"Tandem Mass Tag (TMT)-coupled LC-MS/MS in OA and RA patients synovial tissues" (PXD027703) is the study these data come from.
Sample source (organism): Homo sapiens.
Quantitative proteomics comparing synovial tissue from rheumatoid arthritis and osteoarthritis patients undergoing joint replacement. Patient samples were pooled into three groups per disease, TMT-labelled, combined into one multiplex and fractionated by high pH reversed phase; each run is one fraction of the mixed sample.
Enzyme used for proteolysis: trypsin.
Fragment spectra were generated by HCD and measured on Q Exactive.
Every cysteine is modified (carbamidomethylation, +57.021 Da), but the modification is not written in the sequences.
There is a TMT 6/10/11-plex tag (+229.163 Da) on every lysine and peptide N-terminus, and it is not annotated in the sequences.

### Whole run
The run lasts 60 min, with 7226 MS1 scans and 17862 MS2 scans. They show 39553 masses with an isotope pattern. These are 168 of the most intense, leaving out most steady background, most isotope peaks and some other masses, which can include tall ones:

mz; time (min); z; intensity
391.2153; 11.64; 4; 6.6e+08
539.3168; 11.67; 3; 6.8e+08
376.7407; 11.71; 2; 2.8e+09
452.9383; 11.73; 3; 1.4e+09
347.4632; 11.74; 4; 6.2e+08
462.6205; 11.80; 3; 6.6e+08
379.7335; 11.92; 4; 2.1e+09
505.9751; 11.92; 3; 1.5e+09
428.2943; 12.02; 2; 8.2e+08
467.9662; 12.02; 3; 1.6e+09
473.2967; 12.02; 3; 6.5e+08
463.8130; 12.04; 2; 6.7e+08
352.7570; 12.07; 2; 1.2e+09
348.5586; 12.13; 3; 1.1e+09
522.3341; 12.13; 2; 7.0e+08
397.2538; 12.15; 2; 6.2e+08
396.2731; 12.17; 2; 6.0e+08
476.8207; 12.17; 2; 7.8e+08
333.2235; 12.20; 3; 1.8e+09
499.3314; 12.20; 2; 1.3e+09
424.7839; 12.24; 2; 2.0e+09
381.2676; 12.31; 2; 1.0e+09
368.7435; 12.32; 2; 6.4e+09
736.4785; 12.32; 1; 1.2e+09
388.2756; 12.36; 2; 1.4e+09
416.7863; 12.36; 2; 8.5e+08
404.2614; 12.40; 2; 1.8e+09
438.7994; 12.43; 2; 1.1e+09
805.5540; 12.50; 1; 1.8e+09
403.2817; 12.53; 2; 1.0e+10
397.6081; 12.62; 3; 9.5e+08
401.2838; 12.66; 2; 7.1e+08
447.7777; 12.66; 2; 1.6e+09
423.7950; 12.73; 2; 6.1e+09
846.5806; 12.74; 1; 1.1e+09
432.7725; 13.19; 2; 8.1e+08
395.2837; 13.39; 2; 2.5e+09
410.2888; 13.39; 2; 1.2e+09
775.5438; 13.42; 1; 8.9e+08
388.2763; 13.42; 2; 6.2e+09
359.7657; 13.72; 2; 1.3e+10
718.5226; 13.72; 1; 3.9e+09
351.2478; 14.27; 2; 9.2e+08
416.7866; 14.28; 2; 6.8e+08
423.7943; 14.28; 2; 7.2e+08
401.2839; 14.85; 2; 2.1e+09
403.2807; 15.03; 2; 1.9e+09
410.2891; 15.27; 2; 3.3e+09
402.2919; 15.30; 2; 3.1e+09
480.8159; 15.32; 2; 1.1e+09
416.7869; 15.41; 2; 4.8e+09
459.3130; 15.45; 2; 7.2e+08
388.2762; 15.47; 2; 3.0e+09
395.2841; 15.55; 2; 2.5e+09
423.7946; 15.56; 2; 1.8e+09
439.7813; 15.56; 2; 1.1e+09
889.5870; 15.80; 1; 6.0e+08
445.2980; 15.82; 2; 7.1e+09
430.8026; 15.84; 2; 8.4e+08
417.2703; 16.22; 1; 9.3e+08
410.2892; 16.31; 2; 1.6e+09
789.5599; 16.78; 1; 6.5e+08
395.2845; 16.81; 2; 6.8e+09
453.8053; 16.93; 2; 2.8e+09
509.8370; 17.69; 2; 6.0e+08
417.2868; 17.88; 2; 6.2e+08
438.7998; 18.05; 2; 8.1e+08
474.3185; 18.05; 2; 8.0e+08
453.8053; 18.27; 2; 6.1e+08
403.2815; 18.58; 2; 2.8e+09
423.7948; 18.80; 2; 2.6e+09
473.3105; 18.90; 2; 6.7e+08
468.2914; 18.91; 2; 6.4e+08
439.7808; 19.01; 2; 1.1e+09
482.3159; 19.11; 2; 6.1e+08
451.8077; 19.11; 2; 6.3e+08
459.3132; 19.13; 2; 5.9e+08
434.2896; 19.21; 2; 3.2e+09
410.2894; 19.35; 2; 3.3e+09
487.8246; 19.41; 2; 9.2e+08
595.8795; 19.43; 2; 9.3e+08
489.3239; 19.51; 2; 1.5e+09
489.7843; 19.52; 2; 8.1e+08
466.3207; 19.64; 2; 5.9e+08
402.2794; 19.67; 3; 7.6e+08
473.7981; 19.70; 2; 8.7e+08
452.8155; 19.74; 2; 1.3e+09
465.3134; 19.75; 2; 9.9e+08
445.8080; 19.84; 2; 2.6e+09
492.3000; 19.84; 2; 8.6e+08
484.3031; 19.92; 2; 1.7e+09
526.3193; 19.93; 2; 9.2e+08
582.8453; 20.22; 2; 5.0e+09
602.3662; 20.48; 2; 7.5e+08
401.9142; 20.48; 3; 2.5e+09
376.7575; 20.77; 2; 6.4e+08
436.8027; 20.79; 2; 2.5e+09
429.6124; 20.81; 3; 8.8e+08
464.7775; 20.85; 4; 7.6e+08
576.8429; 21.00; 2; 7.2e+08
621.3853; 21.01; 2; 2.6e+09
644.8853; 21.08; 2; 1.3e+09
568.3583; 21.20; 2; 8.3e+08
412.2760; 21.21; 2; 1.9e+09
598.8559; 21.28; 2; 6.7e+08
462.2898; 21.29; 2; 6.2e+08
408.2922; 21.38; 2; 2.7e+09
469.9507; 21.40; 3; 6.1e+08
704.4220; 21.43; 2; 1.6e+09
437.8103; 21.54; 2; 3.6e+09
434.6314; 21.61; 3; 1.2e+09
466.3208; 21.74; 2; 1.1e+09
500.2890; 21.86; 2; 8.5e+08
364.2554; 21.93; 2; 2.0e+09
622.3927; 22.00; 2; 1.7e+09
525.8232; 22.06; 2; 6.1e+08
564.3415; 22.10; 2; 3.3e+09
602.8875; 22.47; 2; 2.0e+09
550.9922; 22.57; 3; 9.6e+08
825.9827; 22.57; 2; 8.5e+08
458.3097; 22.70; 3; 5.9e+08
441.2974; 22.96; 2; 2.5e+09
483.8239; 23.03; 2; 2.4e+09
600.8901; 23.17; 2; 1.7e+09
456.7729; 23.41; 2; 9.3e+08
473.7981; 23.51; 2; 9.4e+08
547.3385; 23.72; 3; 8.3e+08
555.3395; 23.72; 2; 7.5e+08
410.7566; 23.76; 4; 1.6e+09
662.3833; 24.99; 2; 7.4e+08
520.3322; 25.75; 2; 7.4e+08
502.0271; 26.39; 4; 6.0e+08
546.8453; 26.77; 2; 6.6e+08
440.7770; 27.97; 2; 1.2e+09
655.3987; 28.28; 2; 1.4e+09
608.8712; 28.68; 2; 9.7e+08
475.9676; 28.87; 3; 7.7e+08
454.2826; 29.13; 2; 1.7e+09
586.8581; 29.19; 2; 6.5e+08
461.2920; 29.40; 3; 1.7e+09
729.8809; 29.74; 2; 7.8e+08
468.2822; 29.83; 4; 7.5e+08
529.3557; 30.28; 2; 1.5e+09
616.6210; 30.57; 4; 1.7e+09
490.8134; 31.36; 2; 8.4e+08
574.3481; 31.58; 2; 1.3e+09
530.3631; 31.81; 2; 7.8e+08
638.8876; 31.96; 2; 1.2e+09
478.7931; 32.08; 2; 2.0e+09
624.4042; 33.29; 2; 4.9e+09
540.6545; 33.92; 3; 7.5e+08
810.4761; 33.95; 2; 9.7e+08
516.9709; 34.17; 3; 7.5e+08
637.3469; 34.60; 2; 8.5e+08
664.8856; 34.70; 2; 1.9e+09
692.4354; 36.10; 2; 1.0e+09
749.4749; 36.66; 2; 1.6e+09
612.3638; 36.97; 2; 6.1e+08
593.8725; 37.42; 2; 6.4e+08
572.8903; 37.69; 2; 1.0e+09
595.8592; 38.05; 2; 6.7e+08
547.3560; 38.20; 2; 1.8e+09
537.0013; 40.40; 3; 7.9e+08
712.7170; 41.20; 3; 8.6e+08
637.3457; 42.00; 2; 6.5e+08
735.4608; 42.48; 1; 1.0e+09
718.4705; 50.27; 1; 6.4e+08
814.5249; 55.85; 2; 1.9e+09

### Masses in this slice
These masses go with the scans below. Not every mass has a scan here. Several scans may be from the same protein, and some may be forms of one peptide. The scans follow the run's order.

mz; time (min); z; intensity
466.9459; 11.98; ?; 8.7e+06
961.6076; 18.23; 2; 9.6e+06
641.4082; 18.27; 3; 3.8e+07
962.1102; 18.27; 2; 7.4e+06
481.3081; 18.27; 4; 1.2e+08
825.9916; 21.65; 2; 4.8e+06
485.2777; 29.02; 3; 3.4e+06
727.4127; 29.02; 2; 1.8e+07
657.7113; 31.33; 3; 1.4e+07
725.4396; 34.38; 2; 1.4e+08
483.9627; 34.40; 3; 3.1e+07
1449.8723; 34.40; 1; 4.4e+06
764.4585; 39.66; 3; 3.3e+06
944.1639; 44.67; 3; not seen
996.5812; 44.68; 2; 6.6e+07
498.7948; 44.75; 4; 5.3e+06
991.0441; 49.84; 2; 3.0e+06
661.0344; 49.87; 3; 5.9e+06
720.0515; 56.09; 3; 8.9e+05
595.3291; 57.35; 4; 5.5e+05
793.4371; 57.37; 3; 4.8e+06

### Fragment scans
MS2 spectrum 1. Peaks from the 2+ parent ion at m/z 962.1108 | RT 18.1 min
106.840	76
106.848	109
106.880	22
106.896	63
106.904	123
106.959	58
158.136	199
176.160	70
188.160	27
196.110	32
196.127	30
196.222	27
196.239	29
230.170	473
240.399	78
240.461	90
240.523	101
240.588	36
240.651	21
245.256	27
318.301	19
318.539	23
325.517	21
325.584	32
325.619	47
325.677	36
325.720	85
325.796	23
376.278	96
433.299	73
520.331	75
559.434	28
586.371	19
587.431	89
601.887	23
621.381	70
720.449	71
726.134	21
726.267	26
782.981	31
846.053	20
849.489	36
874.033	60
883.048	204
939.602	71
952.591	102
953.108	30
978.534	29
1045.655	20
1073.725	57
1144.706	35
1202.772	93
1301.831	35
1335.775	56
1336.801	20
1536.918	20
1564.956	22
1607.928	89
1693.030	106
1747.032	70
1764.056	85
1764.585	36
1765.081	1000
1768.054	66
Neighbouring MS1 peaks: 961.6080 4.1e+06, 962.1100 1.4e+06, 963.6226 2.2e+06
Candidate peptides:
  KKEEVTSGK selected as M+1 | 99%
Protein: Myosin-1 (MYH1, P12882)
Assigned peaks:
y1 376.278
y2 433.299
y3 520.331
y4 621.381
y5 720.449
y6 849.489
y7 978.534
y8 1335.775
b1 587.431
b3 1073.725
b4 1202.772
b4^2 601.887
b5 1301.831
a1 559.434
parent-H2O^2 952.591
parent-NH3^2 953.108
cleaved tag 230.170

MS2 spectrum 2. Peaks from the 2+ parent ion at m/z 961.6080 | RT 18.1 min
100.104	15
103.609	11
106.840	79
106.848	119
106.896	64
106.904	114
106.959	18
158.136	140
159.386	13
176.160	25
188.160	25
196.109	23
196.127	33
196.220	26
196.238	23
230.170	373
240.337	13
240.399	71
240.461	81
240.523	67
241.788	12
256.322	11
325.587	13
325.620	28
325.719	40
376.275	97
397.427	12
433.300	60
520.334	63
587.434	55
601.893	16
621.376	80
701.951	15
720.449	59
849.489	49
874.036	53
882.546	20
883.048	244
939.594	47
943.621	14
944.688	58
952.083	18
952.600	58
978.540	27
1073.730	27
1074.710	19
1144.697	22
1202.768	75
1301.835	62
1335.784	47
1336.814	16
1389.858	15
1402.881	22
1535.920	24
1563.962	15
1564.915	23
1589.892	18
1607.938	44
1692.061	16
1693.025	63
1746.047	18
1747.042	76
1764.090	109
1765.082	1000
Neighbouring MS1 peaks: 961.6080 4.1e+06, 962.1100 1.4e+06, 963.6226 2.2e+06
Candidate peptides:
  KKEEVTSGK | 99%
Protein: Myosin-1 (MYH1, P12882)
Assigned peaks:
y1 376.275
y2 433.300
y3 520.334
y4 621.376
y5 720.449
y6 849.489
y7 978.540
y8 1335.784
b1 587.434
b2 944.688
b3 1073.730
b4 1202.768
b4^2 601.893
b5 1301.835
b6 1402.881
b6^2 701.951
parent-H2O^2 952.600
cleaved tag 230.170

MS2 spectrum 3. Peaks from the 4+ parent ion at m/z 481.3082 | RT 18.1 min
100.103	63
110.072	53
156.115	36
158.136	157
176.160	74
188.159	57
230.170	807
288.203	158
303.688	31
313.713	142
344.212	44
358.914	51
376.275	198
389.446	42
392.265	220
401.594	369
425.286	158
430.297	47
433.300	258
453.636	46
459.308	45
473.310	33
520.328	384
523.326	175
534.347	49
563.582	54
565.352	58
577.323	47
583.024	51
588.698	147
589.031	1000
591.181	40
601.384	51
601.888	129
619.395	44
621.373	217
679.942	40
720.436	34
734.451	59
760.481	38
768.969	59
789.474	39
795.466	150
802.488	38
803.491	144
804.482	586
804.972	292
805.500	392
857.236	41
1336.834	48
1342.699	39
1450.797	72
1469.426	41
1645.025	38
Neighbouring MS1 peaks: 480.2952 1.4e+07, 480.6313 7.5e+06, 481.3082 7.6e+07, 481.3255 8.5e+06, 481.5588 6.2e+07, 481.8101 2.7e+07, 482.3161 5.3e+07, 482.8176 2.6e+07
The same neutral mass as scan 2, at another charge and at about the same time. Shared peaks include scan 2's b4^2, y1, y2, y3, y4 and y5.
Candidate peptides:
  KKEEVTSGK | 99%
Protein: Myosin-1 (MYH1, P12882)
Assigned peaks:
y1 376.275
y2 433.300
y3 520.328
y4 621.373
y5 720.436
b4^2 601.888
b4^3 401.594
cleaved tag 230.170

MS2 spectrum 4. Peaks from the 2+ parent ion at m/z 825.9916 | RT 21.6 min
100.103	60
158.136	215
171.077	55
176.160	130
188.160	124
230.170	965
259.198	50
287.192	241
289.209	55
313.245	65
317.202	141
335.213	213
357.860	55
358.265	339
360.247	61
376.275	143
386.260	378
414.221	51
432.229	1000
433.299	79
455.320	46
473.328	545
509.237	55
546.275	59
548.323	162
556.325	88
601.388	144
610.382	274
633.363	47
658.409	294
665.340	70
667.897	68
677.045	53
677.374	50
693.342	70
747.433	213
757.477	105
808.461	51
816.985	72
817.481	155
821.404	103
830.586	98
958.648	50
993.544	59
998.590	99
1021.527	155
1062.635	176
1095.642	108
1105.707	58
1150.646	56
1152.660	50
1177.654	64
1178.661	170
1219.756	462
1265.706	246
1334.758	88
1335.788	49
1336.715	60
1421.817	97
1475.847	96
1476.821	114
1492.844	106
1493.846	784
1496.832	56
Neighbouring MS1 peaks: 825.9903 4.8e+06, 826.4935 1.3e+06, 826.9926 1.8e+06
Candidate peptides:
  SN[Deamidated]NFQKPK | 99%
Protein: Myosin-1 (MYH1, P12882) (or a close relative)
Assigned peaks:
y1 376.275
y2 473.328
y3 830.586
y4 958.648
y5 1105.707
y6 1219.756
y6^2 610.382
y7^2 667.897
b1 317.202
b2 432.229
b3 546.275
b4 693.342
b5 821.404
b6 1178.661
y1-H2O 358.265
y2-H2O 455.320
b2-H2O 414.221
a1 289.209
parent-H2O^2 816.985
parent-NH3^2 817.481
internal NFQK 747.433
cleaved tag 230.170

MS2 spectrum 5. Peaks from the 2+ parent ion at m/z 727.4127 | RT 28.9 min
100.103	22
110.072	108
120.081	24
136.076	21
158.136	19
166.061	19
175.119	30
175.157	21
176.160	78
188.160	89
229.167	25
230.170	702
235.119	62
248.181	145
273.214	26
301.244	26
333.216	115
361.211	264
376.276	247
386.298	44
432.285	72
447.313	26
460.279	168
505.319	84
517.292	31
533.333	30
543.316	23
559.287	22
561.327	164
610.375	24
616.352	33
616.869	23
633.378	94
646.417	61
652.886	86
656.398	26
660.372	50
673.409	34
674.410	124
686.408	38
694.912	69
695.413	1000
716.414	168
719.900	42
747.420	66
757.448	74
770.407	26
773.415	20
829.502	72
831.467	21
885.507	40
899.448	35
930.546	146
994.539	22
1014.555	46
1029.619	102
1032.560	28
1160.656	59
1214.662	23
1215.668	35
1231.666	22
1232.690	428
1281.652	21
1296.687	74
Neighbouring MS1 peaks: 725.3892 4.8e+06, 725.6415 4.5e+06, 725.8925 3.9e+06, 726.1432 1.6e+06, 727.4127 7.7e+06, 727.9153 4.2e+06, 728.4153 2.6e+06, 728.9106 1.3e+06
Candidate peptides:
  MVTLM[Oxidation]QEK | 99%
Protein: Myosin-1 (MYH1, P12882) (or a close relative)
Assigned peaks:
y1 376.276
y2 505.319
y3 633.378
y6 994.539
b1 361.211
b2 460.279
b3 561.327
b4 674.410
y3-NH3 616.352
y4-CH4SO 716.414
y5-CH4SO 829.502
y6-CH4SO 930.546
y7-CH4SO 1029.619
b3-H2O 543.316
b4-H2O 656.398
b5-CH4SO 757.448
b6-CH4SO 885.507
b7-CH4SO 1014.555
a1 333.216
a2 432.285
a3 533.333
a4 646.417
parent-CH4SO^2 695.413
cleaved tag 230.170

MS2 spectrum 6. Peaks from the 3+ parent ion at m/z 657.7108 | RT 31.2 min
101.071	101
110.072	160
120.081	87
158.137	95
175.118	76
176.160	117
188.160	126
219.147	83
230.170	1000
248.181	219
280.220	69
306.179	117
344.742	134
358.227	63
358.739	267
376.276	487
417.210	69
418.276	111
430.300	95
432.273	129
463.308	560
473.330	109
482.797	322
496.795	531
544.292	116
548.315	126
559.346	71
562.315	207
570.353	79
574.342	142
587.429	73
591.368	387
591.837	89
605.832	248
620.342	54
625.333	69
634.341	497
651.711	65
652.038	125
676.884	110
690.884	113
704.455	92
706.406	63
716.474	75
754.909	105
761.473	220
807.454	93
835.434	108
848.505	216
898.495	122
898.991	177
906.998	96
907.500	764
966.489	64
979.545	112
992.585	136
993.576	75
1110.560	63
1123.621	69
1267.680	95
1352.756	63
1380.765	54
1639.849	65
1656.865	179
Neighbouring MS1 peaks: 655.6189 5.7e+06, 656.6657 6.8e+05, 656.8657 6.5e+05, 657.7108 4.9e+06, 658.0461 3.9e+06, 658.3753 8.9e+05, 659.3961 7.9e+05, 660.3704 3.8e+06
Candidate peptides:
  KEFEMSGLQSK | 99%
Protein: Myosin-1 (MYH1, P12882)
Assigned peaks:
y1 376.276
y2 463.308
y3 591.368
y4 704.455
y5 761.473
y6 848.505
y7 979.545
b1 587.429
b2 716.474
b2^2 358.739
b3^2 432.273
b4 992.585
b4^2 496.795
b5 1123.621
b5^2 562.315
b6^2 605.832
b7 1267.680
b7^2 634.341
b8 1380.765
b8^2 690.884
b9^2 754.909
y3-NH3 574.342
b7-H2O^2 625.333
parent-H2O^3 651.711
parent-NH3^3 652.038
imm. Q 101.071
imm. F 120.081
cleaved tag 230.170

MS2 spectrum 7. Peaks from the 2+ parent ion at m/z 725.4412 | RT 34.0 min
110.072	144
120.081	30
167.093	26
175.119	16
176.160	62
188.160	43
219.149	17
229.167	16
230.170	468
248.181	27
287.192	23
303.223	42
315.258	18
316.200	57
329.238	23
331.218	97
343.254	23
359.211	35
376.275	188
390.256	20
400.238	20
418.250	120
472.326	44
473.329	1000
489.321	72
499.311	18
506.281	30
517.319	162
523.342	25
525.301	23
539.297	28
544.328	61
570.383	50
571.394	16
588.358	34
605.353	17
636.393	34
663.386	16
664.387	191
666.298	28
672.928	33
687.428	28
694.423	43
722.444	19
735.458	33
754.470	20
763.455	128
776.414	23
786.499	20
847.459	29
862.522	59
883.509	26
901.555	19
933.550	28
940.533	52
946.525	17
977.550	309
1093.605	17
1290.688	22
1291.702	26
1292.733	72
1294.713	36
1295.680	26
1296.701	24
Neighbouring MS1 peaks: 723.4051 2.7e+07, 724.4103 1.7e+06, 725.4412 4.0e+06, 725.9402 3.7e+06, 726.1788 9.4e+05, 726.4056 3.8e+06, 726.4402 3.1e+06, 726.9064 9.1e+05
Candidate peptides:
  TSVFVVDPK | 99%
Protein: Myosin-1 (MYH1, P12882) (or a close relative)
Assigned peaks:
y1 376.275
y2 473.329
y3 588.358
y4 687.428
y5 786.499
b1 331.218
b2 418.250
b3 517.319
b4 664.387
b5 763.455
b6 862.522
b7 977.550
b2-H2O 400.238
b3-H2O 499.311
a1 303.223
a2 390.256
a3 489.321
a4 636.393
a5 735.458
imm. F 120.081
cleaved tag 230.170
Likely interfering peptide: EFVGNWNK (2+), giving b2 506.281, b3 605.353, b5 776.414, y5 847.459, y6 946.525, y7 1093.605

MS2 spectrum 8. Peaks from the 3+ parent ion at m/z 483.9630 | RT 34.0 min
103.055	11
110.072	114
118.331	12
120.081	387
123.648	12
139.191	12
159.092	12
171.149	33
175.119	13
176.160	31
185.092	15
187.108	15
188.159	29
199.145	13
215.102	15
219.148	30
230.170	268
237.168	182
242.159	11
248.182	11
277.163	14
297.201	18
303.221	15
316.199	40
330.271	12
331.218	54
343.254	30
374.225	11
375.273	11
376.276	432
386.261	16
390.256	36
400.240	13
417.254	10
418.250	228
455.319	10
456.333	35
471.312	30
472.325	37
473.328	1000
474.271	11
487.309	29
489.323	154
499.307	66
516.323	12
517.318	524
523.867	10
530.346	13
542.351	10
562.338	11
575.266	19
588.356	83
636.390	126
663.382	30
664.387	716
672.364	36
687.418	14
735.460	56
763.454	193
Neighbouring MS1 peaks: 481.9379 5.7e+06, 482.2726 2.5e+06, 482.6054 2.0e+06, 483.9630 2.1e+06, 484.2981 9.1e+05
Same neutral mass as scan 7, in a different charge state and at about the same time. Recurring here: that scan's b2, b3, b4, b5, y1, y2, y3 and y4.
Candidate peptides:
  TSVFVVDPK | 99%
Protein: Myosin-1 (MYH1, P12882) (or a close relative)
Assigned peaks:
y1 376.276
y2 473.328
y2^2 237.168
y3 588.356
y4 687.418
b1 331.218
b2 418.250
b3 517.318
b4 664.387
b5 763.454
y2-H2O 455.319
b2-H2O 400.240
b3-H2O 499.307
a1 303.221
a2 390.256
a3 489.323
a4 636.390
a5 735.460
internal VV-CO 171.149
internal SV 187.108
internal VV 199.145
internal VD 215.102
imm. F 120.081
cleaved tag 230.170

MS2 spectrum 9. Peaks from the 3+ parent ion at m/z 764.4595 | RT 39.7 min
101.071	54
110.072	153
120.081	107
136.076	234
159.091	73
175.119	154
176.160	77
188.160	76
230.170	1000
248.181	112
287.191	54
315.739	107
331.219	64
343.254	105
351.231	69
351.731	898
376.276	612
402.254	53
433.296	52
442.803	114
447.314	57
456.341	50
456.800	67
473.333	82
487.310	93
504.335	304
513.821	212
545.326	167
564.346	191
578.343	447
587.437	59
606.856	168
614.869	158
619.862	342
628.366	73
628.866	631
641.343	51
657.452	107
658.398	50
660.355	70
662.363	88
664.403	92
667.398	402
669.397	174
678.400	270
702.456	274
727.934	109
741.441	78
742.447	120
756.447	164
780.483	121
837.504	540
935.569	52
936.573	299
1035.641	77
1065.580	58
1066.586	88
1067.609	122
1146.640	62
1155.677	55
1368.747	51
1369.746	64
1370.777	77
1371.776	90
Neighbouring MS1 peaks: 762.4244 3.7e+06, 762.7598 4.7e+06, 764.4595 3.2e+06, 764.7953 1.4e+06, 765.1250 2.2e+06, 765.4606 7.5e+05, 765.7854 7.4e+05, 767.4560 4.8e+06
Candidate peptides:
  KDPLNETVVGLYQK | 99%
Protein: Myosin-1 (MYH1, P12882) (or a close relative)
Assigned peaks:
y1 376.276
y2 504.335
y3 667.398
y4 780.483
y5 837.504
y6 936.573
y7 1035.641
b2 702.456
b2^2 351.731
b4^2 456.800
b5^2 513.821
b6 1155.677
b6^2 578.343
b7^2 628.866
b8^2 678.400
b9^2 727.934
b10^2 756.447
y2-NH3 487.310
b7-H2O^2 619.862
b8-H2O^2 669.397
imm. Q 101.071
imm. Y 136.076
cleaved tag 230.170

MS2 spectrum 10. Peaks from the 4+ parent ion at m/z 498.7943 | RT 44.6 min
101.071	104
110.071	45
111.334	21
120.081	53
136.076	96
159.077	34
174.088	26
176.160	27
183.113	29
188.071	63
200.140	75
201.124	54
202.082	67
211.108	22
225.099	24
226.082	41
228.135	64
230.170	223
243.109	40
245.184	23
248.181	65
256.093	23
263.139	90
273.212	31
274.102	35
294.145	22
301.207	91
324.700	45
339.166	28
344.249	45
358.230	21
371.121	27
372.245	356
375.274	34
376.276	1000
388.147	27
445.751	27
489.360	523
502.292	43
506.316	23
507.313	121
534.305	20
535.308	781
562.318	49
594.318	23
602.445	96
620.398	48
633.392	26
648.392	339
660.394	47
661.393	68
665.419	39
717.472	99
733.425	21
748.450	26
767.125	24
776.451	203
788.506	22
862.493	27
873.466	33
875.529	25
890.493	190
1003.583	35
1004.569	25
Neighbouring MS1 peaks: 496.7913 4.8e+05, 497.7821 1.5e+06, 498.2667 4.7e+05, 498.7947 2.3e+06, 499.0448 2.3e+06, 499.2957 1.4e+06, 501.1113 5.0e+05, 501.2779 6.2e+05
Candidate peptides:
  AAYLQNLNSADLLK | 99%
Protein: Myosin-1 (MYH1, P12882)
Assigned peaks:
y1 376.276
y2 489.360
y2^2 245.184
y3 602.445
y4 717.472
y5 788.506
b1 301.207
b2 372.245
b3 535.308
b4 648.392
b5 776.451
b6 890.493
b7 1003.583
b6-NH3 873.466
a1 273.212
a2 344.249
a3 507.313
a4 620.398
a6 862.493
internal SA 159.077
internal NS-CO 174.088
internal NL-CO 200.140
internal NS 202.082
internal NL 228.135
internal QN 243.109
internal SAD-H2O 256.093
internal SAD 274.102
internal NSAD 388.147
imm. Q 101.071
imm. Y 136.076
cleaved tag 230.170

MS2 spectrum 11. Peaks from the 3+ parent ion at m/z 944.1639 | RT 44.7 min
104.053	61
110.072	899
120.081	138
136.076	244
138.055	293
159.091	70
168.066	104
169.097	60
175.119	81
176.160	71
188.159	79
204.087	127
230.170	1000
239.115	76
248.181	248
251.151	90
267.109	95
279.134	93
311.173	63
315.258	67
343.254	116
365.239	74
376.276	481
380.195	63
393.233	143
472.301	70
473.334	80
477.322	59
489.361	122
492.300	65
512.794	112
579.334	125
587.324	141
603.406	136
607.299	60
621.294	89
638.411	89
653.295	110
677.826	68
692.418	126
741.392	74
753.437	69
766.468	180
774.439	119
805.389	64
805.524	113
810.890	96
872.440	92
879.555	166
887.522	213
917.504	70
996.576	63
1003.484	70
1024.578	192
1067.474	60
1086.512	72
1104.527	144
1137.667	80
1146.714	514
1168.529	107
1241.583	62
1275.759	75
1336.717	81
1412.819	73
Candidate peptides:
  IEDM[Oxidation]AMMTHLHEPAVLYNLK | 85%
  IEDMAM[Oxidation]MTHLHEPAVLYNLK | 10%
  IEDMAMM[Oxidation]THLHEPAVLYNLK | 5%
These differ only in where the modification sits.
Protein: Myosin-1 (MYH1, P12882) (or a close relative)
Assigned peaks (best match):
y1 376.276
y2 489.361
y3 603.406
y4 766.468
y5 879.555
y8 1146.714
y9 1275.759
y10 1412.819
b1 343.254
b2 472.301
b3 587.324
b5 805.389
b7 1067.474
b8 1168.529
b9^2 653.295
b6-CH4SO 872.440
b7-CH4SO 1003.484
b8-CH4SO 1104.527
b9-CH4SO 1241.583
a1 315.258
internal PA 169.097
internal TH 239.115
internal HL 251.151
internal HE 267.109
internal LHE 380.195
imm. M 104.053
imm. H 110.072
imm. Y 136.076
cleaved tag 230.170

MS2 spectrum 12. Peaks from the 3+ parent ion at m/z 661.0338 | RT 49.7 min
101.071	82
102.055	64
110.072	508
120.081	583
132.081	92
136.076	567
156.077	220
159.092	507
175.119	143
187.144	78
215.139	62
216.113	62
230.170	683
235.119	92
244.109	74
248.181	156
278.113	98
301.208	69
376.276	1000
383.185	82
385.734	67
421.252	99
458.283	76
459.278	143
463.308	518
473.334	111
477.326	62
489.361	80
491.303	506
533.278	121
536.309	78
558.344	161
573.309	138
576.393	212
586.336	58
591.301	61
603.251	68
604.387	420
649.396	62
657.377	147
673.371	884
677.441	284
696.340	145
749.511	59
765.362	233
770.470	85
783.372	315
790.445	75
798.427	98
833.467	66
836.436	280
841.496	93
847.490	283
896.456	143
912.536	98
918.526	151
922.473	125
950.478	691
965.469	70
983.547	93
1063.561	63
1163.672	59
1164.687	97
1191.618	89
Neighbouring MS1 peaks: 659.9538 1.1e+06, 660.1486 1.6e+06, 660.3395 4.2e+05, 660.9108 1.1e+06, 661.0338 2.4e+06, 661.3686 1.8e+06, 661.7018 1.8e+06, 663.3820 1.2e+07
Candidate peptides:
  AGTVDYNIAGWLDK | 99%
Protein: Myosin-1 (MYH1, P12882) (or a close relative)
Assigned peaks:
y1 376.276
y2 491.303
y3 604.387
y5 847.490
y6 918.526
b1 301.208
b3 459.278
b4 558.344
b5 673.371
b6 836.436
b7 950.478
b8 1063.561
b10 1191.618
internal GW-CO 216.113
internal GW 244.109
internal YN 278.113
imm. Y 136.076
imm. W 159.092
cleaved tag 230.170

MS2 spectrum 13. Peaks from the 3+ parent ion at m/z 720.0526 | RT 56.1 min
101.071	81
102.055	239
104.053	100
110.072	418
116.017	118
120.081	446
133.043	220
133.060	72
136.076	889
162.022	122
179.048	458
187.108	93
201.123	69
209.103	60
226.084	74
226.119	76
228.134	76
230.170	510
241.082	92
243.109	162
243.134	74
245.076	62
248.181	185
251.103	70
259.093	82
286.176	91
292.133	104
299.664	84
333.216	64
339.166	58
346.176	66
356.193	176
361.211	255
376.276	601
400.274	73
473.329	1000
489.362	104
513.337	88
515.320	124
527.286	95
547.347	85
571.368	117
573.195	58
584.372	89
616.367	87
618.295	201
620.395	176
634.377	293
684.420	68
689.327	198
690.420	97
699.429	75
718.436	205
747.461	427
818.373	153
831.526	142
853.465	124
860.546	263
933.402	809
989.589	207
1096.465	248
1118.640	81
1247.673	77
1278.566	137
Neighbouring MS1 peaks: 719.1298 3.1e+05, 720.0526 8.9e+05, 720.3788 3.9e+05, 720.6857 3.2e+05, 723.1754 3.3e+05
Candidate peptides:
  GIFSILEEECMFPK | 99%
Protein: Myosin-1 (MYH1, P12882) (or a close relative)
Assigned peaks:
y1 376.276
y2 473.329
y3 620.395
b2 400.274
b3 547.347
b4 634.377
b5 747.461
b6 860.546
b7 989.589
b8 1118.640
b9 1247.673
b4-H2O 616.367
imm. E 102.055
imm. M 104.053
imm. F 120.081
imm. C(cam) 133.043
cleaved tag 230.170

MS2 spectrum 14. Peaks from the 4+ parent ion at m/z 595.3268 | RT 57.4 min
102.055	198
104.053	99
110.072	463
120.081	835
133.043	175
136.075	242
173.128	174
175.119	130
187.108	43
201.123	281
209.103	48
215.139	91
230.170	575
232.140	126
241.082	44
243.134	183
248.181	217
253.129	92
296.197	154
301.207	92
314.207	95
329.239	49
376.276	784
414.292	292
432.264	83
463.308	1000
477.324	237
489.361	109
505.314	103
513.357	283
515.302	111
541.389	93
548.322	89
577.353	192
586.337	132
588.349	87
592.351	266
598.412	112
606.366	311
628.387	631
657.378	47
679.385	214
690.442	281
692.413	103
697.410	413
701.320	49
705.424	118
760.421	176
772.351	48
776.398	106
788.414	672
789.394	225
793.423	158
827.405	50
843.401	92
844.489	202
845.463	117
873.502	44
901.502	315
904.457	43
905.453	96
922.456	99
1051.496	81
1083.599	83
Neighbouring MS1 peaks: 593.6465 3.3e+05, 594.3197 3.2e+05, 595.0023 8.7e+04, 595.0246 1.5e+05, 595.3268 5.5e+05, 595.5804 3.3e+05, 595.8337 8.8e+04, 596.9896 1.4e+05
Candidate peptides:
  AIVDCIISIIEENSESK | 99%
Protein: Coatomer subunit gamma-1 (COPG1, Q9Y678)
Assigned peaks:
y1 376.276
y2 463.308
y3 592.351
y4 679.385
y5 793.423
b1 301.207
b2 414.292
b3 513.357
b4 628.387
b5 788.414
b6 901.502
y5-NH3 776.398
y6-H2O 904.457
b8-H2O 1083.599
a5 760.421
a6 873.502
internal IIS-H2O 296.197
internal IIS 314.207
imm. E 102.055
imm. C(cam) 133.043
cleaved tag 230.170

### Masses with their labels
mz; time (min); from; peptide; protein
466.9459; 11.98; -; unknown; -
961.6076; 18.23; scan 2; KKEEVTSGK; MYH1
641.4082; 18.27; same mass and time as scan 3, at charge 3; KKEEVTSGK; MYH1
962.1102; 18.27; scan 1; KKEEVTSGK selected as M+1; MYH1
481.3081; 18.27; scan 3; KKEEVTSGK; MYH1
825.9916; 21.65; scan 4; SN[Deamidated]NFQKPK; MYH1 (or a close relative)
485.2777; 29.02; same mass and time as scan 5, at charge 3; MVTLM[Oxidation]QEK; MYH1 (or a close relative)
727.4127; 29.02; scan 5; MVTLM[Oxidation]QEK; MYH1 (or a close relative)
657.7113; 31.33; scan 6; KEFEMSGLQSK; MYH1
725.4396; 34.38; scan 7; TSVFVVDPK; MYH1 (or a close relative)
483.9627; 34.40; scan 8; TSVFVVDPK; MYH1 (or a close relative)
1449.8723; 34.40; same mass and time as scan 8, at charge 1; TSVFVVDPK; MYH1 (or a close relative)
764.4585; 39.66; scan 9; KDPLNETVVGLYQK; MYH1 (or a close relative)
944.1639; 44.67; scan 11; IEDM[Oxidation]AMMTHLHEPAVLYNLK (site uncertain); MYH1 (or a close relative)
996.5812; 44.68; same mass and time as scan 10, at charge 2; AAYLQNLNSADLLK; MYH1
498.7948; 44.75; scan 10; AAYLQNLNSADLLK; MYH1
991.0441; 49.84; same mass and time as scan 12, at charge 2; AGTVDYNIAGWLDK; MYH1 (or a close relative)
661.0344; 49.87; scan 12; AGTVDYNIAGWLDK; MYH1 (or a close relative)
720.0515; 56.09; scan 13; GIFSILEEECMFPK; MYH1 (or a close relative)
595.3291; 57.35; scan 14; AIVDCIISIIEENSESK; COPG1
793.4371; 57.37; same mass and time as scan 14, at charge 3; AIVDCIISIIEENSESK; COPG1

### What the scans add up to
- Scans 1, 2, 3, 4, 5, 6, 7, 8, 9, 10, 11, 12 and 13: 10 peptides of Myosin-1 (MYH1, P12882). These scans cover residues 36-44, 88-107, 206-214, 387-400, 532-545, 563-570, 586-599, 601-614, 881-888 and 1087-1097 of its 1939 residues. 7 of the peptides could also come from a close relative.